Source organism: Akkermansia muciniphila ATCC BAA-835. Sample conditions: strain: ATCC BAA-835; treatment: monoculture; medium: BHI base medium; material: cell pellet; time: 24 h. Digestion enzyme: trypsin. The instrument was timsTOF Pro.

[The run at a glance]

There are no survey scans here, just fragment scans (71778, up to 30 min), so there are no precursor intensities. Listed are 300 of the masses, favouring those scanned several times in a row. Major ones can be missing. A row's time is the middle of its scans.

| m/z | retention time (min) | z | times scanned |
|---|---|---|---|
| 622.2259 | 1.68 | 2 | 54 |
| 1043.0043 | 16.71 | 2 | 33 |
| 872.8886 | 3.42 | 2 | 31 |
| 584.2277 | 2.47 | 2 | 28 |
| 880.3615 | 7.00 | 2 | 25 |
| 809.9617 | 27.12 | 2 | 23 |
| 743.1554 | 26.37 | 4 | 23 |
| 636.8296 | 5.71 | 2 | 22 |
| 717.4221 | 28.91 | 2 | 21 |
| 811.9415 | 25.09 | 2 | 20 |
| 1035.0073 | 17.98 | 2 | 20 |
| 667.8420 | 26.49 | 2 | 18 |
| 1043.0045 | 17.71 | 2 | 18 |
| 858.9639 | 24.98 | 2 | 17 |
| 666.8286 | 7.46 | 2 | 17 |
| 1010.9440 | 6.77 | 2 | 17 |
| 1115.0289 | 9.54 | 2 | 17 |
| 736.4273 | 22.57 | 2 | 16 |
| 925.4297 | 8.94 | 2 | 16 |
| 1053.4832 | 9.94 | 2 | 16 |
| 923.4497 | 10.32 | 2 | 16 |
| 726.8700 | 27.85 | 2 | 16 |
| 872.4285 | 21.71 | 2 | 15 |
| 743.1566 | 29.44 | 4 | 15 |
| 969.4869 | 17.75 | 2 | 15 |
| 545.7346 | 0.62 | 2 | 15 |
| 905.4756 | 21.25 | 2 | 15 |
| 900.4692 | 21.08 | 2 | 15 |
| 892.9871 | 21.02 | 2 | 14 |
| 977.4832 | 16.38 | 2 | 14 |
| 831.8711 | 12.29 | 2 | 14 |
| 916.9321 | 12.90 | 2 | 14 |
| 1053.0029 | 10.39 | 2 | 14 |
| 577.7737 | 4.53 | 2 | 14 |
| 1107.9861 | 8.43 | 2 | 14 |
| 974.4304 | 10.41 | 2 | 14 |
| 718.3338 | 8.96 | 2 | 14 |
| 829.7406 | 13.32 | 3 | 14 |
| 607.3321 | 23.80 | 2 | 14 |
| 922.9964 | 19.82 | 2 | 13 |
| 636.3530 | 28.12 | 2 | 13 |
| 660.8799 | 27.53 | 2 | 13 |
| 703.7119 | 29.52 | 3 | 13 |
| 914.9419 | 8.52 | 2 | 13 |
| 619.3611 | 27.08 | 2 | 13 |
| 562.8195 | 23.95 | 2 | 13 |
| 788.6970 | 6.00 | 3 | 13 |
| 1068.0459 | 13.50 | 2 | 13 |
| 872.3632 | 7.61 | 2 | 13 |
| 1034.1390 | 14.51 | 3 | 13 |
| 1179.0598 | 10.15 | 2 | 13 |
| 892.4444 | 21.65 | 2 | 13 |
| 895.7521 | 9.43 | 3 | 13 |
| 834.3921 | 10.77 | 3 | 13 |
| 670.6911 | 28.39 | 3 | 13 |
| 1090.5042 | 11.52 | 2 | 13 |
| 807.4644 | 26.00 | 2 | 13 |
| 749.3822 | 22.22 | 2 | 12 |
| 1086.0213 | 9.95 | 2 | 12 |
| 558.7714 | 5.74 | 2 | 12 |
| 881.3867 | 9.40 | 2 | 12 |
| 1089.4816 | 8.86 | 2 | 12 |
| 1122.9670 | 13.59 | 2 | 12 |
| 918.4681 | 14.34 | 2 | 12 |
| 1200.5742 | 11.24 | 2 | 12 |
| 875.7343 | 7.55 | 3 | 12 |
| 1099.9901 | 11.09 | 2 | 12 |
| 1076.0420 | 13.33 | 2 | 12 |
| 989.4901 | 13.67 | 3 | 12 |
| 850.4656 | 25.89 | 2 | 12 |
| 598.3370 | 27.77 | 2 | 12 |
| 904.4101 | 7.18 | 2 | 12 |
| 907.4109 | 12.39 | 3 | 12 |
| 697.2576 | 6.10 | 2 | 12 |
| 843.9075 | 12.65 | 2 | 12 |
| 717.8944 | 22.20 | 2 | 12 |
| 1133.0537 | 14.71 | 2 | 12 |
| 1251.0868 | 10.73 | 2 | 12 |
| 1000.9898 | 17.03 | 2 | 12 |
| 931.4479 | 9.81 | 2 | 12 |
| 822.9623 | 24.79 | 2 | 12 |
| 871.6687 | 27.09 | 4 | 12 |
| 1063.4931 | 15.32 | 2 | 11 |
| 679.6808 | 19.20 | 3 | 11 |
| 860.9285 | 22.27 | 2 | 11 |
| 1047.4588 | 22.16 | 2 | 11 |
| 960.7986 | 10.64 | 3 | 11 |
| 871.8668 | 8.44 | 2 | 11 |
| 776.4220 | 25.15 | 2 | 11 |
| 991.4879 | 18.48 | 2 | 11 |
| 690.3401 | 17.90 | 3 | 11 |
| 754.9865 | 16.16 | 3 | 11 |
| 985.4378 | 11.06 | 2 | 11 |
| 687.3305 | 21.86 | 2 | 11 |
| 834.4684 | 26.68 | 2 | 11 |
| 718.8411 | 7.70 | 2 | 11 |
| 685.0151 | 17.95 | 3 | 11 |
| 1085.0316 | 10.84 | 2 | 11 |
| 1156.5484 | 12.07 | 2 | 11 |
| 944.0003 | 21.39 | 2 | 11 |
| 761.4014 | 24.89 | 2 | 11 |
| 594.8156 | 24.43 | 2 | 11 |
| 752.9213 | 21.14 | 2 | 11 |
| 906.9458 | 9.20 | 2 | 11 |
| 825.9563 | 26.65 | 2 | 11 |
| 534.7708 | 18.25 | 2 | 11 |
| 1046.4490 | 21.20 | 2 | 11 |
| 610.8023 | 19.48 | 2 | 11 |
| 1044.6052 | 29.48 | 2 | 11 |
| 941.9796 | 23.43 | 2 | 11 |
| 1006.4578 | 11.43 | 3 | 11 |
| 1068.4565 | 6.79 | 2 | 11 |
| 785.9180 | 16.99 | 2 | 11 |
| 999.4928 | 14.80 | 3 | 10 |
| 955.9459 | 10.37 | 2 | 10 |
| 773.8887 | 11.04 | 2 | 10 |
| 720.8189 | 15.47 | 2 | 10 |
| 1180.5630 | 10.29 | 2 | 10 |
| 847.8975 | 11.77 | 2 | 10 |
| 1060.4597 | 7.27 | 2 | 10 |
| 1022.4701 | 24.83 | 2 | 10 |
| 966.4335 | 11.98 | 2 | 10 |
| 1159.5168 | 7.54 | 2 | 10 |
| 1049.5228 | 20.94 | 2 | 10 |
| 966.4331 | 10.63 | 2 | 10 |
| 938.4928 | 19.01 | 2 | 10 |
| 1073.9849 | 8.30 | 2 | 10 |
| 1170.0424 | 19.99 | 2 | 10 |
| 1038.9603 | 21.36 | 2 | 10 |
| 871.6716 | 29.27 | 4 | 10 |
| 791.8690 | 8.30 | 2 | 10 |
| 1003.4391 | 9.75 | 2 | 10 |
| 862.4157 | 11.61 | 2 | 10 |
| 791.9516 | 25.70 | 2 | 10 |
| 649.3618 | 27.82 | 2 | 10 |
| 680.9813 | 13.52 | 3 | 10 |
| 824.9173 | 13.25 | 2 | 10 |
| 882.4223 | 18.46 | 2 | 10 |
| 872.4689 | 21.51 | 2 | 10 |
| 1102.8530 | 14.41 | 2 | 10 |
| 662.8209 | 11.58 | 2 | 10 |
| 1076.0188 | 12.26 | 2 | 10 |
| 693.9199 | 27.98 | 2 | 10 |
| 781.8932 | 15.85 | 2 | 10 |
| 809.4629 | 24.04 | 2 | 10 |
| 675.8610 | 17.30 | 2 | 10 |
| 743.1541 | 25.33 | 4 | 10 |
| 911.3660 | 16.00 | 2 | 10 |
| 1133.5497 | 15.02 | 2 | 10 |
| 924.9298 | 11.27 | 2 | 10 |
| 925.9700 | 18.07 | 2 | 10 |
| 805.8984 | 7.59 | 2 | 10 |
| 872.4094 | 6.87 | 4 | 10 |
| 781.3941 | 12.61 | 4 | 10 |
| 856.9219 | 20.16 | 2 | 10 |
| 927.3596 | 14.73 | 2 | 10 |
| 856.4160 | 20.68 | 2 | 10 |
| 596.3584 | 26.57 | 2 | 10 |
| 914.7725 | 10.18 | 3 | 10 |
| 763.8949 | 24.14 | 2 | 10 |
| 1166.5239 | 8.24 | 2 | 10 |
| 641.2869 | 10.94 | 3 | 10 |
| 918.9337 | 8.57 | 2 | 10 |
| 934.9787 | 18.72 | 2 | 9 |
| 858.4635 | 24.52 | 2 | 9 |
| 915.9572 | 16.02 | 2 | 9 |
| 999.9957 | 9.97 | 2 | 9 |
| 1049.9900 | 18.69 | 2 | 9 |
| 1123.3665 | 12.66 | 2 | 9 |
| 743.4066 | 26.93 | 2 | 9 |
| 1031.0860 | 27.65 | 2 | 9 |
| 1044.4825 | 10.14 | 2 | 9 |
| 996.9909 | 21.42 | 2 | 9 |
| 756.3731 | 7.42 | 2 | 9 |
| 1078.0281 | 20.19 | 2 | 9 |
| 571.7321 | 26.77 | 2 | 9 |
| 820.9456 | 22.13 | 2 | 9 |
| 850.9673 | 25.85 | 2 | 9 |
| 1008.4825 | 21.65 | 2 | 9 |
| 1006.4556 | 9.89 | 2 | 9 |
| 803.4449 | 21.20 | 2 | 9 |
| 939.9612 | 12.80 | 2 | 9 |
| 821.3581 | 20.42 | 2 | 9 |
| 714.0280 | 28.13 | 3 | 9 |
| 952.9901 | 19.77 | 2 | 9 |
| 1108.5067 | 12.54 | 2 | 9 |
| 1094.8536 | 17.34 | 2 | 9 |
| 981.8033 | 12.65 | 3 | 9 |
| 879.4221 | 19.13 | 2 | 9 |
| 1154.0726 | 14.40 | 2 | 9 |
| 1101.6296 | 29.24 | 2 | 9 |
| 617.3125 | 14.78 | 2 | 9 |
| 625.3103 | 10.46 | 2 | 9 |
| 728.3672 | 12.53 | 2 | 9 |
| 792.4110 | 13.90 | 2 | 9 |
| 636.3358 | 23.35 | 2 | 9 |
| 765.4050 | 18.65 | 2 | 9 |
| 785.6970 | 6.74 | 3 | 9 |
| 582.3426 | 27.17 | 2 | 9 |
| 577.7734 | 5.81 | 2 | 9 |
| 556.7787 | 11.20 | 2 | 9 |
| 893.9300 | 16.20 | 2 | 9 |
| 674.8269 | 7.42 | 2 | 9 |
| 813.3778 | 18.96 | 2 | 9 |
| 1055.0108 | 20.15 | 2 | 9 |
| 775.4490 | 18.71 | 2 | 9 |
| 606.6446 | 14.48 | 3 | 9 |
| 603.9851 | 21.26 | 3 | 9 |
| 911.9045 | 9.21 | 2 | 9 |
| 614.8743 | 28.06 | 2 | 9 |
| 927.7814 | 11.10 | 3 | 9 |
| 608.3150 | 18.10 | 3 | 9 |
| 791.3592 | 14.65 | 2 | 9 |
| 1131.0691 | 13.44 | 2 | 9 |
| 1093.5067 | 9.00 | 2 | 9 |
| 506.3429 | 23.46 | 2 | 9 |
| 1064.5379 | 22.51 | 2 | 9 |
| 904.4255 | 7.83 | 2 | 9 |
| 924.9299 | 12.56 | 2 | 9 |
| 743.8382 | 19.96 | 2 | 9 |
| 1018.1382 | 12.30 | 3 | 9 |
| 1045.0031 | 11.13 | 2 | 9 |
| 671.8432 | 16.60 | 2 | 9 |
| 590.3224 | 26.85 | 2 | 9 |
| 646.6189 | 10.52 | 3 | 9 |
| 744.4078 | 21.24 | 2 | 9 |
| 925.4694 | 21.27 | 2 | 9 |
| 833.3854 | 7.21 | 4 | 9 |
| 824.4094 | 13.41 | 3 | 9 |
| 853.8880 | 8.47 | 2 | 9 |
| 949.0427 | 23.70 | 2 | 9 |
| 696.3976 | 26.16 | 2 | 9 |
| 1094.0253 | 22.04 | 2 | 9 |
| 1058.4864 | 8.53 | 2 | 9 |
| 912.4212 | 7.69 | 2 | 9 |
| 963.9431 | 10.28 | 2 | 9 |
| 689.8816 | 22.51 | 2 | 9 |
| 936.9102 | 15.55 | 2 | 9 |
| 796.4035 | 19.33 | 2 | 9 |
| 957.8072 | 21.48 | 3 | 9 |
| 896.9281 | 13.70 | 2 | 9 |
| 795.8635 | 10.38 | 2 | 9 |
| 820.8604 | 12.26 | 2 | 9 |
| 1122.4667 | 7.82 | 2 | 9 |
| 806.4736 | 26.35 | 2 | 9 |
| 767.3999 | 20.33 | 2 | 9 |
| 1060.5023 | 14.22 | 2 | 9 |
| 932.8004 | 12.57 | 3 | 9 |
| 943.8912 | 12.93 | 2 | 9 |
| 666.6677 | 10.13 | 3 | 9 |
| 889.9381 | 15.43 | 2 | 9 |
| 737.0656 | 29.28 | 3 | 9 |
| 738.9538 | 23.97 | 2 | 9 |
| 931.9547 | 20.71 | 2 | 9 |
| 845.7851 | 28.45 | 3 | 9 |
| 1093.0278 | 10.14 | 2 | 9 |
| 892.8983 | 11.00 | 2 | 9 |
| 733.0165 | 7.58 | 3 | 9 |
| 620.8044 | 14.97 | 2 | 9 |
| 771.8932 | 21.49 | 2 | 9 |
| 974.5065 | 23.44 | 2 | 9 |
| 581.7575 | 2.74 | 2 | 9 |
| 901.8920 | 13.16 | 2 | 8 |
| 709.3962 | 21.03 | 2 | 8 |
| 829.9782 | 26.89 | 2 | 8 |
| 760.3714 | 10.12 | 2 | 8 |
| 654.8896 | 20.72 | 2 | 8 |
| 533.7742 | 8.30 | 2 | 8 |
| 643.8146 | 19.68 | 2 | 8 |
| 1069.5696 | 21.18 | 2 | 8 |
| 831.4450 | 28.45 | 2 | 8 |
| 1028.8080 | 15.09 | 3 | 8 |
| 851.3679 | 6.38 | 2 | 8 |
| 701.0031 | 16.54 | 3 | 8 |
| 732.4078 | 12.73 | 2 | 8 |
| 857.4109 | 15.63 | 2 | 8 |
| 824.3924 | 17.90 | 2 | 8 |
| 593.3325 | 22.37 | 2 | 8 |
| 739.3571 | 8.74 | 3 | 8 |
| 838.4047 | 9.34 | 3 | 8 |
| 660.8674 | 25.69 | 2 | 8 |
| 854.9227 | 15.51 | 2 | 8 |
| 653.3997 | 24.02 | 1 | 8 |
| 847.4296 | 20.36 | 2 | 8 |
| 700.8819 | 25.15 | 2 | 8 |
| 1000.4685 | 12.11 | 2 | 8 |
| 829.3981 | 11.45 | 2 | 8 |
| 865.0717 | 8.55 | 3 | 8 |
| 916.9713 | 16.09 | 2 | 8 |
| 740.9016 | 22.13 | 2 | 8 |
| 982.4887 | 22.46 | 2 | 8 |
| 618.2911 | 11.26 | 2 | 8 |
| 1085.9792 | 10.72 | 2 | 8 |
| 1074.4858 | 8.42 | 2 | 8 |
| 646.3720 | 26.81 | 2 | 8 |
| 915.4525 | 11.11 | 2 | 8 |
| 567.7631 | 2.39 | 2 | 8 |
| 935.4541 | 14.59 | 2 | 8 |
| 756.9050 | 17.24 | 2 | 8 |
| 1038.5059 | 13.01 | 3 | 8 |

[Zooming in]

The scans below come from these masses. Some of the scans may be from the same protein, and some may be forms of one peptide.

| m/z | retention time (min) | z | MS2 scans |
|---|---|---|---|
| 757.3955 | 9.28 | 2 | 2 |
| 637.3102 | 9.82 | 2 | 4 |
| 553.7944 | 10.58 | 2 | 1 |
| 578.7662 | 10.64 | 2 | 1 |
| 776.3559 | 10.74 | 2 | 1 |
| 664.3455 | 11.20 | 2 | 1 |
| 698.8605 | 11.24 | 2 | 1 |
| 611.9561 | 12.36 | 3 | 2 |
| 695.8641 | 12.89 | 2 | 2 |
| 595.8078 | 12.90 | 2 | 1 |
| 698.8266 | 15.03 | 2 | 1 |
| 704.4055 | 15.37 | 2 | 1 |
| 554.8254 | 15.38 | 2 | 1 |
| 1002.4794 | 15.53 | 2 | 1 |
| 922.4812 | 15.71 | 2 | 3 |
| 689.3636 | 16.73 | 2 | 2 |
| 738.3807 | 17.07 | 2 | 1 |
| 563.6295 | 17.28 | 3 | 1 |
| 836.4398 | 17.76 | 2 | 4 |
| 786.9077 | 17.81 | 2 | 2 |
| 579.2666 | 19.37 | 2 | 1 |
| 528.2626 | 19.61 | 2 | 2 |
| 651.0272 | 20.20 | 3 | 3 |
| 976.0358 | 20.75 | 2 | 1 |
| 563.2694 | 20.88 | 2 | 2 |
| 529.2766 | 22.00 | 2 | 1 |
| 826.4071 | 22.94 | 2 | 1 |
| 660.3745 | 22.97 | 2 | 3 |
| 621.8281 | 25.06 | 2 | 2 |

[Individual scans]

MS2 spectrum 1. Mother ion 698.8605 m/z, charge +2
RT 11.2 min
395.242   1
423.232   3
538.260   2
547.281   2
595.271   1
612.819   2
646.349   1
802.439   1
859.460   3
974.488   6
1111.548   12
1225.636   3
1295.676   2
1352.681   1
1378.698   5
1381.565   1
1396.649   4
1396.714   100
Fragment annotation: 547.281 -> y5, 646.349 -> y6 +V, 802.439 -> y8 +GV, 859.460 -> y9 +G, 974.488 -> y10 +D, 1111.548 -> y11 +H, 612.819 -> y12 2+ +L, 1295.676 -> y13 +A, 423.232 -> b4, 538.260 -> b5 +D, 395.242 -> a4, 1396.714 -> p
Peptide call: TALHDGGVVISGDR (very high, 99%)
Protein: Diadenylate cyclase (dacA, B2UNC7)

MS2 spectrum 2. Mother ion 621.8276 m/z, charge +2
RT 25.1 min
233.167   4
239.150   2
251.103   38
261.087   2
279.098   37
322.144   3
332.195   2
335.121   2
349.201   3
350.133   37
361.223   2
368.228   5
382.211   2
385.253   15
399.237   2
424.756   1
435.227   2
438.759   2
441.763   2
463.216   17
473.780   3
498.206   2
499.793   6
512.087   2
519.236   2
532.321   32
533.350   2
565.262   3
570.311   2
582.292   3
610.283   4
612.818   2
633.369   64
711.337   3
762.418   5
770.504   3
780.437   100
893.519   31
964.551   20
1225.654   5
Fragment annotation: 385.253 -> y3 +PIR, 532.321 -> y4 +F, 633.369 -> y5 +T, 780.437 -> y6 +F, 893.519 -> y7 +L, 964.551 -> y8 +A, 279.098 -> b2 +DY, 350.133 -> b3 +A, 463.216 -> b4 +L, 610.283 -> b5 +F, 711.337 -> b6 +T, 368.228 -> y3-NH3, 762.418 -> y6-H2O, 382.211 -> y6-NH3 2+, 473.780 -> y8-H2O 2+, 261.087 -> b2-H2O, 251.103 -> a2, 582.292 -> a5, 612.818 -> p-H2O 2+, 332.195 -> int. ALF
Peptide call: DYALFTFPIR (very high, 99%)
Protein: exo-alpha-sialidase (Amuc_1547, B2ULI1)

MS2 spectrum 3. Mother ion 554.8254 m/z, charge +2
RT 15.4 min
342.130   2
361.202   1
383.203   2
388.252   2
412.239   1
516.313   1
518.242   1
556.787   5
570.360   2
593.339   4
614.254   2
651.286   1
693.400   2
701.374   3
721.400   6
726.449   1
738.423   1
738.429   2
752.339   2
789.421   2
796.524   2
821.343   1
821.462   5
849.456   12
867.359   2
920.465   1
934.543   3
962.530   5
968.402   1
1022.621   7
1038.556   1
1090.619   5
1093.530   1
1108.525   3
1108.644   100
Fragment annotation: 388.252 -> y3 +QLK, 516.313 -> y4 +Q, 726.449 -> y6 +PI, 383.203 -> b3 +PER, 593.339 -> b5 +PI, 721.400 -> b6 +Q, 361.202 -> b6 2+, 849.456 -> b7 +Q, 962.530 -> b8 +L, 693.400 -> a6, 821.462 -> a7, 934.543 -> a8, 1108.644 -> p
Peptide call: PERPIQQLK (very high, 99%)
Protein: Uracil-DNA glycosylase superfamily (Amuc_0211, B2UMA6)

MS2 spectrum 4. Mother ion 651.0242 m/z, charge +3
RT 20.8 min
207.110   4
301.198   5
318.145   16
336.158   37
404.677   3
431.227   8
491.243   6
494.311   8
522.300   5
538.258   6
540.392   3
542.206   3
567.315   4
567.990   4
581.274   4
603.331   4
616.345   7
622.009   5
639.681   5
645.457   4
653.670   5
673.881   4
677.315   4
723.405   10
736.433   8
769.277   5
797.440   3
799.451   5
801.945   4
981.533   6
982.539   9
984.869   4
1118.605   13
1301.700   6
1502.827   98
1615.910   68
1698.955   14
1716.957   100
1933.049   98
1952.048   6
Fragment annotation: 797.440 -> y8, 981.533 -> y10 +PS, 1118.605 -> y11 +H, 616.345 -> y12 2+ +L, 723.405 -> y14 2+ +TL, 1502.827 -> y15 +G, 1615.910 -> y16 +I, 1716.957 -> y17 +T, 336.158 -> b3 +SFT, 799.451 -> y16-H2O 2+, 1698.955 -> y17-H2O, 318.145 -> b3-H2O, 431.227 -> b4-H2O, 207.110 -> a2
Peptide call: SFTIGTLLHPSPASPIANK (high, 90%)
Protein: Uracil-DNA glycosylase superfamily (Amuc_0211, B2UMA6)

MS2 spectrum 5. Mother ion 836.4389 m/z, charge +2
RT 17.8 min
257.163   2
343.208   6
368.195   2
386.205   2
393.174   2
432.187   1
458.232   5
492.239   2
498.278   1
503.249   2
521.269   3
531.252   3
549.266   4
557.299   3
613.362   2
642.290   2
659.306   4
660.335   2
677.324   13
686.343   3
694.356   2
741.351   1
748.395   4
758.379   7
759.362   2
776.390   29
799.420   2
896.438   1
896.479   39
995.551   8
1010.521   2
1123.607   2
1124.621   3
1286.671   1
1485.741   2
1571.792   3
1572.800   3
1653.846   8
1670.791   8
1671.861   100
Fragment annotation: 343.208 -> y3 +PAR, 458.232 -> y4 +D, 557.299 -> y5 +V, 686.343 -> y6 +E, 799.420 -> y7 +L, 896.479 -> y8 +P, 995.551 -> y9 +V, 498.278 -> y9 2+, 1123.607 -> y10 +Q, 1286.671 -> y11 +Y, 694.356 -> y12 2+ +T, 1572.800 -> y15 +GGA, 386.205 -> b5, 549.266 -> b6 +Y, 677.324 -> b7 +Q, 776.390 -> b8 +V, 368.195 -> b5-H2O, 531.252 -> b6-H2O, 659.306 -> b7-H2O, 759.362 -> b8-NH3, 521.269 -> a6, 748.395 -> a8, 1671.861 -> p, 393.174 -> int. TYQ
Peptide call: VGGATYQVPLEVDPAR (very high, 99%)
Protein: Small ribosomal subunit protein uS7 (rpsG, B2UMU3)

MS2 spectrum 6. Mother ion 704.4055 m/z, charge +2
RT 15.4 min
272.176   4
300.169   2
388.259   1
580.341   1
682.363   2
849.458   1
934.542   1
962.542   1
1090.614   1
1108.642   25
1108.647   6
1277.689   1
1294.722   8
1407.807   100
Fragment annotation: 388.259 -> y3 +QLK, 1108.647 -> y9, 1294.722 -> y10 +W, 300.169 -> b2 +LW, 682.363 -> b5 +PER, 1277.689 -> y10-NH3, 272.176 -> a2, 1407.807 -> p
Peptide call: LWPERPIQQLK (high, 90%)
Protein: Uracil-DNA glycosylase superfamily (Amuc_0211, B2UMA6)

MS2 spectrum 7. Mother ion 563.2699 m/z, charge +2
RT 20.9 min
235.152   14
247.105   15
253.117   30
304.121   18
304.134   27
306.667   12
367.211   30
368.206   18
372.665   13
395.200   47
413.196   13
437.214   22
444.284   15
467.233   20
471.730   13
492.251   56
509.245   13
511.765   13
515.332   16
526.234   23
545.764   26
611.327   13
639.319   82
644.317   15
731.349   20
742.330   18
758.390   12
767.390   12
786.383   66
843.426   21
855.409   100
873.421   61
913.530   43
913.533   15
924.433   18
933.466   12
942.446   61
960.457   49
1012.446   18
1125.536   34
Fragment annotation: 253.117 -> y2 +SF, 731.349 -> y6, 1012.446 -> y9 +GSH, 395.200 -> b4, 492.251 -> b5 +P, 639.319 -> b6 +F, 786.383 -> b7 +F, 873.421 -> b8 +S, 437.214 -> b8 2+, 960.457 -> b9 +S, 855.409 -> b8-H2O, 942.446 -> b9-H2O, 471.730 -> b9-H2O 2+, 611.327 -> a6, 758.390 -> a7, 1125.536 -> p
Peptide call: LGSHPFFSSF (very high, 99%)
Protein: Diadenylate cyclase (dacA, B2UNC7)

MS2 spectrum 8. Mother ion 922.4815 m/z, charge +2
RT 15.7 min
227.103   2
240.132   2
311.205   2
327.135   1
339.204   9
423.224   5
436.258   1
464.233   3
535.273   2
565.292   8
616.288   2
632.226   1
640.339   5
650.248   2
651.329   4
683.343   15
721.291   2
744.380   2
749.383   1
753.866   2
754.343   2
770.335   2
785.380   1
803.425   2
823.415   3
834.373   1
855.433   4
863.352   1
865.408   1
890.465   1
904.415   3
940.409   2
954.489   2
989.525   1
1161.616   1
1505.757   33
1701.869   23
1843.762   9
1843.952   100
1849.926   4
Fragment annotation: 683.343 -> y7, 855.433 -> y9 +AT, 954.489 -> y10 +V, 640.339 -> y13 2+ +PEV, 1505.757 -> y15 +PE, 1701.869 -> y17 +PV, 240.132 -> b3 +AAP, 339.204 -> b4 +V, 436.258 -> b5 +P, 565.292 -> b6 +E, 890.465 -> b9 +PEV, 989.525 -> b10 +V, 1161.616 -> b12 +AT, 744.380 -> y15-H2O 2+, 311.205 -> a4, 1843.952 -> p, 423.224 -> int. PVPE, 651.329 -> int. PEPEVV
Peptide call: AAPVPEPEVVATPPADAGR (high, 90%)
Protein: exo-alpha-sialidase (Amuc_1547, B2ULI1)

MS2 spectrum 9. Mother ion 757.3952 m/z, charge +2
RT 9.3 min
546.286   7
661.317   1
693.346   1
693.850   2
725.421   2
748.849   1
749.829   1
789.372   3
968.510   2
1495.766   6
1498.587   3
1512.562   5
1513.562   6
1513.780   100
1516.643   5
Fragment annotation: 546.286 -> y6, 661.317 -> y7 +D, 789.372 -> y8 +Q, 693.346 -> y14 2+, 725.421 -> b7, 968.510 -> b9 +QD, 1513.780 -> p
Peptide call: KPSAELVQDPSGGTK (high, 90%)
Protein: exo-alpha-sialidase (Amuc_1547, B2ULI1)

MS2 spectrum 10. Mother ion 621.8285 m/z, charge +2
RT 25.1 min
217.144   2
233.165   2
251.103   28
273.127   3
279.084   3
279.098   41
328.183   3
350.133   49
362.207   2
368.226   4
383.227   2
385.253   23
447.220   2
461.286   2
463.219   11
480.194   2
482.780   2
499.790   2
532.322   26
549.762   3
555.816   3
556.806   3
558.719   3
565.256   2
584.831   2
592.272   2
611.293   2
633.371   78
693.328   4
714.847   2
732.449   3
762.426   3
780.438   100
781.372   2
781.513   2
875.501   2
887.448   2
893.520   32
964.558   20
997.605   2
Same precursor as scan 2 and at about the same time. Shared peaks include that scan's b3, b4, y3, y4, y5, y6, y7 and y8.
Fragment annotation: 385.253 -> y3 +PIR, 532.322 -> y4 +F, 633.371 -> y5 +T, 780.438 -> y6 +F, 893.520 -> y7 +L, 964.558 -> y8 +A, 482.780 -> y8 2+, 279.098 -> b2 +DY, 350.133 -> b3 +A, 463.219 -> b4 +L, 368.226 -> y3-NH3, 762.426 -> y6-H2O, 875.501 -> y7-H2O, 592.272 -> b5-H2O, 693.328 -> b6-H2O, 251.103 -> a2, 362.207 -> int. LFT
Peptide call: DYALFTFPIR (very high, 99%)
Protein: exo-alpha-sialidase (Amuc_1547, B2ULI1)

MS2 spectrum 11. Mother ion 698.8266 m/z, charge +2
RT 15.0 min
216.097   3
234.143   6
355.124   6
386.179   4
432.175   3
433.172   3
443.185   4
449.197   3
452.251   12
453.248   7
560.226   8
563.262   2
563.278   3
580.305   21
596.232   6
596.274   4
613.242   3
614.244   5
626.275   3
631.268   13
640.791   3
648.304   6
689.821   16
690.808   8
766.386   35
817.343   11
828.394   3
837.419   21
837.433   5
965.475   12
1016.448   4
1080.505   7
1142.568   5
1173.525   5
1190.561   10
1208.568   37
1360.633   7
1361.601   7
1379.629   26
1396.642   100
Fragment annotation: 234.143 -> y2 +SK, 452.251 -> y4 +AF, 580.305 -> y5 +Q, 766.386 -> y6 +W, 837.419 -> y7 +A, 965.475 -> y8 +Q, 1080.505 -> y9 +D, 1208.568 -> y10 +Q, 648.304 -> y11 2+ +S, 432.175 -> b4, 560.226 -> b5 +Q, 631.268 -> b6 +A, 817.343 -> b7 +W, 1016.448 -> b9 +QA, 563.278 -> y5-NH3, 1190.561 -> y10-H2O, 596.274 -> y10-NH3 2+, 614.244 -> b6-NH3, 689.821 -> p-H2O 2+, 1396.642 -> p, 216.097 -> int. SQ, 386.179 -> int. QAW, 443.185 -> int. QDQA
Peptide call: TSQDQAWQAFSK (very high, 99%)
Protein: exo-alpha-sialidase (Amuc_1547, B2ULI1)

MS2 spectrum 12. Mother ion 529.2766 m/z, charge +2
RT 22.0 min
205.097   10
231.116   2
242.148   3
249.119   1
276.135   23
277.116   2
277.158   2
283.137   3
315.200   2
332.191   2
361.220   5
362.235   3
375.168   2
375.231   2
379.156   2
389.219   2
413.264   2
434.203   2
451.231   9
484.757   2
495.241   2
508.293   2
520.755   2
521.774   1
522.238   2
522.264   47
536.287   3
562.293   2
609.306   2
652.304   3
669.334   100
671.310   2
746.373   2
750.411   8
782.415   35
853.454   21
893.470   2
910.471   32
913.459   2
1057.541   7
Fragment annotation: 451.231 -> y3 +FER, 522.264 -> y4 +A, 669.334 -> y5 +F, 782.415 -> y6 +L, 853.454 -> y7 +A, 910.471 -> y8 +G, 205.097 -> b2 +FG, 276.135 -> b3 +A, 389.219 -> b4 +L, 536.287 -> b5 +F, 434.203 -> y3-NH3, 652.304 -> y5-NH3, 508.293 -> a5, 520.755 -> p-NH3 2+, 1057.541 -> p, 242.148 -> int. GAL, 277.116 -> int. FE
Peptide call: FGALFAFER (very high, 99%)
Protein: Diadenylate cyclase (dacA, B2UNC7)

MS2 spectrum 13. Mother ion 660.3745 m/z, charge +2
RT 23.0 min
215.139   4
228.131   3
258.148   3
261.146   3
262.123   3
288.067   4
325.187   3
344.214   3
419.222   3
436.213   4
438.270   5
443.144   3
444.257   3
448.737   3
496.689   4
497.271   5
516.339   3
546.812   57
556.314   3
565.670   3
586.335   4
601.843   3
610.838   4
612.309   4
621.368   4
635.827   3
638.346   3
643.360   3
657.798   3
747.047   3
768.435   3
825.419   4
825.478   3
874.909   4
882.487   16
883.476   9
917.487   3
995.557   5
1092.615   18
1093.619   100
Fragment annotation: 621.368 -> y5, 768.435 -> y6 +F, 882.487 -> y8 +GG, 995.557 -> y9 +I, 1092.615 -> y10 +P, 546.812 -> y10 2+, 610.838 -> y11 2+ +Q, 228.131 -> b2 +VQ, 325.187 -> b3 +P, 438.270 -> b4 +I, 601.843 -> y11-H2O 2+
Peptide call: VQPIGGFVFLSR (very high, 99%)
Protein: exo-alpha-sialidase (Amuc_1547, B2ULI1)

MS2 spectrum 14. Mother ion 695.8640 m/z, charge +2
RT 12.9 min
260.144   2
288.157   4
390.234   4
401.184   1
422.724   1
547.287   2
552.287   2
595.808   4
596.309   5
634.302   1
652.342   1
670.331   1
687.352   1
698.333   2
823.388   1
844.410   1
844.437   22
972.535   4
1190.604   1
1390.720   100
Fragment annotation: 390.234 -> y4, 634.302 -> y6 +ED, 844.437 -> y8 +PI, 422.724 -> y8 2+, 972.535 -> y9 +K, 552.287 -> y10 2+ +M, 1190.604 -> y11 +S, 595.808 -> y11 2+, 652.342 -> y12 2+ +I, 288.157 -> b3 +SIS, 547.287 -> b5 +MK, 401.184 -> b4-H2O, 687.352 -> p-NH3 2+, 1390.720 -> p, 596.309 -> y11 2+ iso1
Peptide call: SISMKPIEDSGVK (very high, 99%)
Protein: Diadenylate cyclase (dacA, B2UNC7)

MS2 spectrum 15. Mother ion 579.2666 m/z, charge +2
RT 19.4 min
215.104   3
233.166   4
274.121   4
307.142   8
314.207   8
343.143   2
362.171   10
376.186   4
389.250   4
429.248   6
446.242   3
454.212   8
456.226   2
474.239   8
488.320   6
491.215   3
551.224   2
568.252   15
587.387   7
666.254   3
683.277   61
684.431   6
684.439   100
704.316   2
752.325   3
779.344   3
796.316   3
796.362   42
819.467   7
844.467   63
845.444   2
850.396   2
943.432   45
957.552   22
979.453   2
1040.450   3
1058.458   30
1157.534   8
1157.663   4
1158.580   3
Fragment annotation: 307.142 -> y2 +C[Carbamidomethyl]K, 454.212 -> y3 +F, 568.252 -> y4 +N, 683.277 -> y5 +D, 796.362 -> y6 +L, 943.432 -> y7 +F, 1058.458 -> y8 +D, 215.104 -> b2 +VD, 362.171 -> b3 +F, 704.316 -> b6 +LDN, 551.224 -> y4-NH3, 666.254 -> y5-NH3, 779.344 -> y6-NH3, 1040.450 -> y8-H2O, 376.186 -> int. DFL, 491.215 -> int. DFLD
Peptide call: VDFLDNFC[Carbamidomethyl]K (very high, 99%)
Protein: Diadenylate cyclase (dacA, B2UNC7)
Apparently also in the isolation window: SLIC[Carbamidomethyl]PVVLTR, charge 2, m/z 579.34; its peaks: 314.207 -> b3, 389.250 -> y3, 474.239 -> b4, 488.320 -> y4, 587.387 -> y5, 684.439 -> y6, 844.467 -> y7, 957.552 -> y8

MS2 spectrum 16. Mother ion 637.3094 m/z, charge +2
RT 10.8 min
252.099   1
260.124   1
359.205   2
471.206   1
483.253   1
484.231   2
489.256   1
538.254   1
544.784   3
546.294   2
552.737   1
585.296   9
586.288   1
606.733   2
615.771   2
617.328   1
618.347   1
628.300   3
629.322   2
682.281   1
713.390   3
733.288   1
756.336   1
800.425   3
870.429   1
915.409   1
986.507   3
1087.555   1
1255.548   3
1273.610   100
Fragment annotation: 359.205 -> y3 +PSR, 585.296 -> y5 +PE, 713.390 -> y6 +K, 800.425 -> y7 +S, 986.507 -> y8 +W, 1087.555 -> y9 +T, 915.409 -> b8, 260.124 -> a3, 628.300 -> p-H2O 2+, 1273.610 -> p
Peptide call: GETWSKPEPSR (very high, 99%)
Protein: exo-alpha-sialidase (Amuc_1547, B2ULI1)

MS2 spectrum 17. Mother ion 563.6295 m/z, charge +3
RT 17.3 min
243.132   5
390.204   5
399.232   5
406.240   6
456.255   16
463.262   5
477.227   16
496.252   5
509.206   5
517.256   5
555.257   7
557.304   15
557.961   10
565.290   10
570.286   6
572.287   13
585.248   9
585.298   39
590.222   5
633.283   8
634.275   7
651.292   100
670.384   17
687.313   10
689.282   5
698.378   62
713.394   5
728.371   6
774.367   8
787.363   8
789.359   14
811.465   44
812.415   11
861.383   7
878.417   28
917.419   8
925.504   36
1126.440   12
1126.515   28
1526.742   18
Fragment annotation: 390.204 -> y3 +NEK, 477.227 -> y4 +S, 651.292 -> y6 +SS, 878.417 -> y8 +NI, 496.252 -> y9 2+ +L, 456.255 -> b4, 585.298 -> b5 +E, 698.378 -> b6 +L, 811.465 -> b7 +L, 406.240 -> b7 2+, 925.504 -> b8 +N, 463.262 -> b8 2+, 633.283 -> y6-H2O, 634.275 -> y6-NH3, 861.383 -> y8-NH3, 557.304 -> a5, 670.384 -> a6, 557.961 -> p-NH3 3+, 243.132 -> int. LE, 399.232 -> int. RLE
Peptide call: GRLEELLNISSSNEK (very high, 99%)
Protein: Diadenylate cyclase (dacA, B2UNC7)

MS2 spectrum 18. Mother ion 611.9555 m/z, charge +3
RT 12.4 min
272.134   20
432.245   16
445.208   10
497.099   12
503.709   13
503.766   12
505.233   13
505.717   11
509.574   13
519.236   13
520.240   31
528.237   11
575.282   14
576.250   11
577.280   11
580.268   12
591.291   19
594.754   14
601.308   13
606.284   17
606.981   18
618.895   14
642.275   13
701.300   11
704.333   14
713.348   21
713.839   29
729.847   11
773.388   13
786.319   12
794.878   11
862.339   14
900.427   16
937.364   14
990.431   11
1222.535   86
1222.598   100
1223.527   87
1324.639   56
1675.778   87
Fragment annotation: nothing assigned
Peptide call: none found

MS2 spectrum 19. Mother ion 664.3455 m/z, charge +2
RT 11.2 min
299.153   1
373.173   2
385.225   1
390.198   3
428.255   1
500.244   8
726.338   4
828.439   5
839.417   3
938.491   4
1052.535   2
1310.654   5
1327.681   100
Fragment annotation: 390.198 -> y3 +NEK, 828.439 -> y7, 385.225 -> b3 +RLD, 500.244 -> b4 +D, 299.153 -> b5 2+ +P, 726.338 -> b6 +E, 839.417 -> b7 +L, 938.491 -> b8 +V, 1052.535 -> b9 +N, 373.173 -> y3-NH3, 1327.681 -> p
Peptide call: RLDDPELVNEK (very high, 99%)
Protein: exo-alpha-sialidase (Amuc_1547, B2ULI1)

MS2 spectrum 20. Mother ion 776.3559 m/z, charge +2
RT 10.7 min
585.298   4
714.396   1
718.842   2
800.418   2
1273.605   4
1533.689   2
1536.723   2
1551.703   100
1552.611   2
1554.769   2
Fragment annotation: 585.298 -> y5, 800.418 -> y7 +SK, 1273.605 -> y11, 718.842 -> y12 2+ +Y, 1551.703 -> p
Peptide call: DYGETWSKPEPSR (high, 90%)
Protein: exo-alpha-sialidase (Amuc_1547, B2ULI1)

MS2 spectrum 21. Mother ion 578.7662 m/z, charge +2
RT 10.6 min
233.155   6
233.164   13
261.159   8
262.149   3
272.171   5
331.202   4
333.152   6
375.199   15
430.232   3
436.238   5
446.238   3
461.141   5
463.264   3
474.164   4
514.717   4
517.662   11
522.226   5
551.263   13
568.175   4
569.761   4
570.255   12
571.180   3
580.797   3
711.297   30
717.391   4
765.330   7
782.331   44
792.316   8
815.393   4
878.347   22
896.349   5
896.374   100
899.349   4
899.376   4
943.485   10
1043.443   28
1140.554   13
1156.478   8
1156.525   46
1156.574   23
Fragment annotation: 436.238 -> y4, 551.263 -> y5 +D, 711.297 -> y6 +C[Carbamidomethyl], 782.331 -> y7 +A, 896.374 -> y8 +N, 1043.443 -> y9 +F, 522.226 -> y9 2+, 261.159 -> b2 +LF, 375.199 -> b3 +N, 446.238 -> b4 +A, 233.164 -> a2, 569.761 -> p-H2O 2+, 570.255 -> p-NH3 2+, 1156.525 -> p, 333.152 -> int. FNA, 461.141 -> int. NAC[Carbamidomethyl]D
Peptide call: LFNAC[Carbamidomethyl]DSTTK (very high, 99%)
Protein: exo-alpha-sialidase (Amuc_1547, B2ULI1)

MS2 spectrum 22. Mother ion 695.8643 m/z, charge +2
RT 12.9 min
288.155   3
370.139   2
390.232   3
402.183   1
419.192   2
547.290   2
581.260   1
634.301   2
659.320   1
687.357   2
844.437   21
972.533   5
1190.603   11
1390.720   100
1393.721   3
The same precursor as scan 14 and at about the same time. The peaks in common include that scan's b3, b5, y4, y6, y8, y9 and y11.
Fragment annotation: 390.232 -> y4, 634.301 -> y6 +ED, 844.437 -> y8 +PI, 972.533 -> y9 +K, 1190.603 -> y11 +SM, 288.155 -> b3 +SIS, 419.192 -> b4 +M, 547.290 -> b5 +K, 687.357 -> p-NH3 2+, 1390.720 -> p
Peptide call: SISMKPIEDSGVK (very high, 99%)
Protein: Diadenylate cyclase (dacA, B2UNC7)

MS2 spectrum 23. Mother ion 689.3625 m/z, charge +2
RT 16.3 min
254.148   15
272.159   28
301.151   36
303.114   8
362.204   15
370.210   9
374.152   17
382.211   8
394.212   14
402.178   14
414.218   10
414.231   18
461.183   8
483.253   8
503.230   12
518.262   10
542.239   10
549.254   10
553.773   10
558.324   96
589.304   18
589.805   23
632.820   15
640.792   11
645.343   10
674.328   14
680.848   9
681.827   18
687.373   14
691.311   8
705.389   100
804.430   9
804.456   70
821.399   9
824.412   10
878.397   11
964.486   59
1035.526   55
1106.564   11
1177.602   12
Fragment annotation: 362.204 -> y3 +SQK, 558.324 -> y5 +PV, 705.389 -> y6 +F, 804.456 -> y7 +V, 964.486 -> y8 +C[Carbamidomethyl], 1035.526 -> y9 +A, 518.262 -> y9 2+, 1106.564 -> y10 +A, 1177.602 -> y11 +A, 589.304 -> y11 2+, 632.820 -> y12 2+ +S, 272.159 -> b3 +ISA, 414.231 -> b5 +AA, 687.373 -> y6-H2O, 254.148 -> b3-H2O, 680.848 -> p-NH3 2+, 301.151 -> int. SAAA, 303.114 -> int. AAC[Carbamidomethyl], 402.178 -> int. AAC[Carbamidomethyl]V, 589.805 -> y11 2+ iso1
Peptide call: ISAAAC[Carbamidomethyl]VFPVSQK (very high, 99%)
Protein: Diadenylate cyclase (dacA, B2UNC7)

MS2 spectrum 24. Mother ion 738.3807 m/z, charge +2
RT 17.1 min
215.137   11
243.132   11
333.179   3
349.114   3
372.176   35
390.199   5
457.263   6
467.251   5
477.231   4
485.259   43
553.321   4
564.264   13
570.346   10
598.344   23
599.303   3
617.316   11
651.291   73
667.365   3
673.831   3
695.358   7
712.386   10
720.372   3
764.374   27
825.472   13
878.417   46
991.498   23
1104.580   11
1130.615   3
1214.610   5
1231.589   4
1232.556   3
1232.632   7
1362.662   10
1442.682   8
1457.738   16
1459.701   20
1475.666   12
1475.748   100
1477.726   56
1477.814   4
Compared with scan 17, the neutral mass is about 213.12 Da lighter. Recurring here: that scan's y3, y4, y6 and y8. Moved by the same mass: that scan's b4 to 243.132 (b2 here), b5 to 372.176 (b3 here), b6 to 485.259 (b4 here), b7 to 598.344 (b5 here), b8 to 712.386 (b6 here).
Fragment annotation: 390.199 -> y3 +NEK, 477.231 -> y4 +S, 564.264 -> y5 +S, 651.291 -> y6 +S, 764.374 -> y7 +I, 878.417 -> y8 +N, 991.498 -> y9 +L, 1104.580 -> y10 +L, 617.316 -> y11 2+ +E, 1362.662 -> y12 +E, 243.132 -> b2 +LE, 372.176 -> b3 +E, 485.259 -> b4 +L, 598.344 -> b5 +L, 712.386 -> b6 +N, 825.472 -> b7 +I, 467.251 -> b4-H2O, 695.358 -> b6-NH3, 215.137 -> a2, 457.263 -> a4, 570.346 -> a5, 1475.748 -> p
Peptide call: LEELLNISSSNEK (very high, 99%)
Protein: Diadenylate cyclase (dacA, B2UNC7)

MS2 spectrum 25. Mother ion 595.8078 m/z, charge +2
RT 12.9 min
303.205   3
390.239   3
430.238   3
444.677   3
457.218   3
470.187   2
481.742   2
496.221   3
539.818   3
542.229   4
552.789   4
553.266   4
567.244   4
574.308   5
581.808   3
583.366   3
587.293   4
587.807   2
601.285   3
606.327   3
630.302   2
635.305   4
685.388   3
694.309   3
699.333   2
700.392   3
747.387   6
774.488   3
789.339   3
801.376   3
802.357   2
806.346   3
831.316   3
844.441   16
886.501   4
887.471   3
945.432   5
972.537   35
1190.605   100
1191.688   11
Relative to scan 14, the neutral mass is about 200.11 Da lighter. The peaks in common include that scan's y4, y8 and y9.
Fragment annotation: 303.205 -> y3 +GVK, 390.239 -> y4 +S, 747.387 -> y7 +IED, 844.441 -> y8 +P, 972.537 -> y9 +K, 801.376 -> b7, 945.432 -> b9 +SG, 587.293 -> p-NH3 2+, 1190.605 -> p
Peptide call: SMKPIEDSGVK (very high, 99%)
Protein: Diadenylate cyclase (dacA, B2UNC7)

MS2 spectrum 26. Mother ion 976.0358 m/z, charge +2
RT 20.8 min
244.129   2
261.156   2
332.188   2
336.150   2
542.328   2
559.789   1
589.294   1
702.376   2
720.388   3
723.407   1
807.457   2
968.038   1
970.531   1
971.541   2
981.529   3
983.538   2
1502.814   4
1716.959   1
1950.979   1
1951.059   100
The same neutral mass as scan 4, in a different charge state and at about the same time. The peaks in common include that scan's b3, y10, y14 2+, y15 and y17.
Fragment annotation: 261.156 -> y2 +NK, 332.188 -> y3 +A, 542.328 -> y5 +PI, 981.529 -> y10, 559.789 -> y11 2+ +H, 723.407 -> y14 2+ +TLL, 1502.814 -> y15 +G, 1716.959 -> y17 +TI, 336.150 -> b3 +SFT, 720.388 -> b7, 970.531 -> b9 +LH, 244.129 -> y2-NH3, 589.294 -> b6-H2O, 702.376 -> b7-H2O, 1951.059 -> p
Peptide call: SFTIGTLLHPSPASPIANK (very high, 99%)
Protein: Uracil-DNA glycosylase superfamily (Amuc_0211, B2UMA6)

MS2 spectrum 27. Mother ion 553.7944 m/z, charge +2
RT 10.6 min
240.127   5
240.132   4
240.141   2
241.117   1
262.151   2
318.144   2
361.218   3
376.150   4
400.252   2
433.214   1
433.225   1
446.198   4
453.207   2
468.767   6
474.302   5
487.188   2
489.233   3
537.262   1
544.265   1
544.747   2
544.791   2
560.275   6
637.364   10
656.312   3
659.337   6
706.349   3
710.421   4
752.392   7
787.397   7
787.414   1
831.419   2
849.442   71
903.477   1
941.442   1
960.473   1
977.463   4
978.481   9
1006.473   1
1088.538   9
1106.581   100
Fragment annotation: 262.151 -> y2 +SR, 361.218 -> y3 +V, 474.302 -> y4 +L, 637.364 -> y5 +Y, 752.392 -> y6 +D, 849.442 -> y7 +P, 978.481 -> y8 +E, 960.473 -> y8-H2O, 240.132 -> b2-H2O, 241.117 -> b2-NH3, 544.791 -> p-H2O 2+, 1106.581 -> p, 376.150 -> int. PDY, 489.233 -> int. PDYL
Peptide call: KEPDYLVSR (very high, 99%)
Protein: exo-alpha-sialidase (Amuc_1547, B2ULI1)

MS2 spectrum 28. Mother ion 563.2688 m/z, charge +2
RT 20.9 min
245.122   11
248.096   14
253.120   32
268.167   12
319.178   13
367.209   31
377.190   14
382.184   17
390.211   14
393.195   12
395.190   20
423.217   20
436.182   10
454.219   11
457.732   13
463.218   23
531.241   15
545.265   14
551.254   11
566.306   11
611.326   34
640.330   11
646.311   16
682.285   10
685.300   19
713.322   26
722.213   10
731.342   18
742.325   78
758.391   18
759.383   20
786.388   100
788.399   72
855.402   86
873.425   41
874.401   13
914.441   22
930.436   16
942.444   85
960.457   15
The same precursor as scan 7 and at about the same time. The peaks in common include scan 7's b7, b8, b9, y2 and y6.
Fragment annotation: 253.120 -> y2 +SF, 731.342 -> y6, 786.388 -> b7, 873.425 -> b8 +S, 960.457 -> b9 +S, 713.322 -> y6-H2O, 377.190 -> b4-H2O, 855.402 -> b8-H2O, 942.444 -> b9-H2O, 382.184 -> int. HPF
Peptide call: LGSHPFFSSF (moderate, 65%)
Protein: Diadenylate cyclase (dacA, B2UNC7), if the peptide is right

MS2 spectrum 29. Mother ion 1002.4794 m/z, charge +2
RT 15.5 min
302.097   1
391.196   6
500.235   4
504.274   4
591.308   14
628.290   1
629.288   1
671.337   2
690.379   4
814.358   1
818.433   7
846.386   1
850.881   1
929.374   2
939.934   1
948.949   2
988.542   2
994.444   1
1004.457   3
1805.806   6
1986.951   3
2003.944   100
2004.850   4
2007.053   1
Fragment annotation: 391.196 -> y3 +TDR, 504.274 -> y4 +L, 591.308 -> y5 +S, 690.379 -> y6 +V, 818.433 -> y7 +Q, 988.542 -> y9 +GL, 1805.806 -> y17, 500.235 -> b5, 628.290 -> b6 +Q, 814.358 -> b8 +AD, 929.374 -> b9 +D, 2003.944 -> p, 302.097 -> int. DGE
Peptide call: VVDGEQADDSGLQVSLTDR (very high, 99%)
Protein: exo-alpha-sialidase (Amuc_1547, B2ULI1)

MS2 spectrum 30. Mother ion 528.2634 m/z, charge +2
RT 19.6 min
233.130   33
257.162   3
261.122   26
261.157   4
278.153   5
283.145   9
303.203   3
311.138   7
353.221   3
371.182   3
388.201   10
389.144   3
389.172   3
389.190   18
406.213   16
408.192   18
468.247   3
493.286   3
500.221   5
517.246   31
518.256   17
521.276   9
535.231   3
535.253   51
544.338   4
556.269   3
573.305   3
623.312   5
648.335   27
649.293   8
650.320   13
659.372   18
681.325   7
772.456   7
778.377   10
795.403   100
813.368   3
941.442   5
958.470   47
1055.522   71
Fragment annotation: nothing assigned
Peptide call: no reliable match

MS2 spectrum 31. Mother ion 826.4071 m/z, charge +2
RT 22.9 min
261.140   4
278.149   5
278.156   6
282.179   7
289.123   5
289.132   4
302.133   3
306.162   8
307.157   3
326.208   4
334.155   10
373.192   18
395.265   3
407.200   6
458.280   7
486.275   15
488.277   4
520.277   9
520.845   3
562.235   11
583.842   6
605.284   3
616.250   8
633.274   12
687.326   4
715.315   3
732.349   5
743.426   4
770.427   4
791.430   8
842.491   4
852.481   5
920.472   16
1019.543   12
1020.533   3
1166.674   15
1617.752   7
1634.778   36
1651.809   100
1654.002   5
Fragment annotation: 278.156 -> y2 +MK, 407.200 -> y3 +E, 520.277 -> y4 +L, 791.430 -> y7 +ATV, 920.472 -> y8 +E, 1019.543 -> y9 +V, 334.155 -> b2 +WF, 562.235 -> b4 +NN, 633.274 -> b5 +A, 732.349 -> b6 +V, 616.250 -> b5-NH3, 715.315 -> b6-NH3, 306.162 -> a2, 605.284 -> a5, 1651.809 -> p, 302.133 -> int. EAT
Peptide call: WFNNAVEATVLEMK (very high, 99%)
Protein: exo-alpha-sialidase (Amuc_1547, B2ULI1)
Apparently also in the isolation window: LVC[Carbamidomethyl]IPNIVEPAVLSK, charge 2, m/z 826.47; its peaks: 373.192 -> b3, 486.275 -> b4, 743.426 -> y7, 842.491 -> y8, 1166.674 -> y11

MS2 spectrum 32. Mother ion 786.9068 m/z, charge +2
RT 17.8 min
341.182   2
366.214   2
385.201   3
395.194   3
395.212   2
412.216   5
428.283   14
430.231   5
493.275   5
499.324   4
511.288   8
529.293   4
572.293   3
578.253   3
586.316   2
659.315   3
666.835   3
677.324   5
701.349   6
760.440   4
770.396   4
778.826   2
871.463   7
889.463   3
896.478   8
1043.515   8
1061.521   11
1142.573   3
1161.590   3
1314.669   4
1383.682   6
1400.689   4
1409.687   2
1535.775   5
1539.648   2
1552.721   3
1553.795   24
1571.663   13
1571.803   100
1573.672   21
Fragment annotation: 896.478 -> y8, 578.253 -> b6, 677.324 -> b7 +V, 659.315 -> b7-H2O
Peptide call: GGATYQVPLEVDPAR (very low, 35%)
Protein: Small ribosomal subunit protein uS7 (rpsG, B2UMU3), if the peptide is right

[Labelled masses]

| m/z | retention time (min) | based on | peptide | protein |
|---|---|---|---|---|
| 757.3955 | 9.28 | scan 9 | KPSAELVQDPSGGTK | exo-alpha-sialidase (B2ULI1) |
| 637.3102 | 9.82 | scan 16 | GETWSKPEPSR | exo-alpha-sialidase (B2ULI1) |
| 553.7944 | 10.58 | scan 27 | KEPDYLVSR | exo-alpha-sialidase (B2ULI1) |
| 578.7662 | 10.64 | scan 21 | LFNAC[Carbamidomethyl]DSTTK | exo-alpha-sialidase (B2ULI1) |
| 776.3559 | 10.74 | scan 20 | DYGETWSKPEPSR | exo-alpha-sialidase (B2ULI1) |
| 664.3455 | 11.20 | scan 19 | RLDDPELVNEK | exo-alpha-sialidase (B2ULI1) |
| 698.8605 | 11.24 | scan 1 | TALHDGGVVISGDR | dacA |
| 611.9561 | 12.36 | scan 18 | not assigned | - |
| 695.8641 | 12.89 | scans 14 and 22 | SISMKPIEDSGVK | dacA |
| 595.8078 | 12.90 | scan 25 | SMKPIEDSGVK | dacA |
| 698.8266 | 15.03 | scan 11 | TSQDQAWQAFSK | exo-alpha-sialidase (B2ULI1) |
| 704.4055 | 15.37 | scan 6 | LWPERPIQQLK | Uracil-DNA glycosylase superfamily (B2UMA6) |
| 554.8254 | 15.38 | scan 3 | PERPIQQLK | Uracil-DNA glycosylase superfamily (B2UMA6) |
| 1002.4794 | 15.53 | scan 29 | VVDGEQADDSGLQVSLTDR | exo-alpha-sialidase (B2ULI1) |
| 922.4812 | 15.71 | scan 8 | AAPVPEPEVVATPPADAGR | exo-alpha-sialidase (B2ULI1) |
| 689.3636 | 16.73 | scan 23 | ISAAAC[Carbamidomethyl]VFPVSQK | dacA |
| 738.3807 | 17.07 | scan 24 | LEELLNISSSNEK | dacA |
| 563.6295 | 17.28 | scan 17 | GRLEELLNISSSNEK | dacA |
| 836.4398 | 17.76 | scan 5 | VGGATYQVPLEVDPAR | rpsG |
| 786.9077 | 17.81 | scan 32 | GGATYQVPLEVDPAR (only a guess) | rpsG, if the peptide is right |
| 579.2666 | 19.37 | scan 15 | VDFLDNFC[Carbamidomethyl]K | dacA |
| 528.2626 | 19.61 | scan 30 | not assigned | - |
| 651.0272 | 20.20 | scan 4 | SFTIGTLLHPSPASPIANK | Uracil-DNA glycosylase superfamily (B2UMA6) |
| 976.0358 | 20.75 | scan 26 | SFTIGTLLHPSPASPIANK | Uracil-DNA glycosylase superfamily (B2UMA6) |
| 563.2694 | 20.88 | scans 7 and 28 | LGSHPFFSSF | dacA |
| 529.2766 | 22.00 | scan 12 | FGALFAFER | dacA |
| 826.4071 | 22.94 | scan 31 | WFNNAVEATVLEMK | exo-alpha-sialidase (B2ULI1) |
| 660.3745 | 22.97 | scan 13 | VQPIGGFVFLSR | exo-alpha-sialidase (B2ULI1) |
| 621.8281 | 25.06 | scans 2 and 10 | DYALFTFPIR | exo-alpha-sialidase (B2ULI1) |

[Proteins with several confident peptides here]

- Scans 1, 7, 12, 14, 15, 17, 22, 23, 24 and 25: 9 peptides of Diadenylate cyclase (dacA, B2UNC7). These scans cover residues 121-130, 136-144, 154-175, 193-219 and 273-287 of its 291 residues. Scan 28 may belong here too.
- Scans 2, 8, 9, 10, 11, 13, 16, 19, 20, 21, 27, 29 and 31: 12 peptides of exo-alpha-sialidase (Amuc_1547, B2ULI1). These scans cover residues 22-40, 58-66, 107-118, 212-225, 235-259, 417-431, 438-448 and 476-514 of its 595 residues.
- Scans 3, 4, 6 and 26: 3 peptides of Uracil-DNA glycosylase superfamily (Amuc_0211, B2UMA6). These scans cover residues 209-238 of its 243 residues.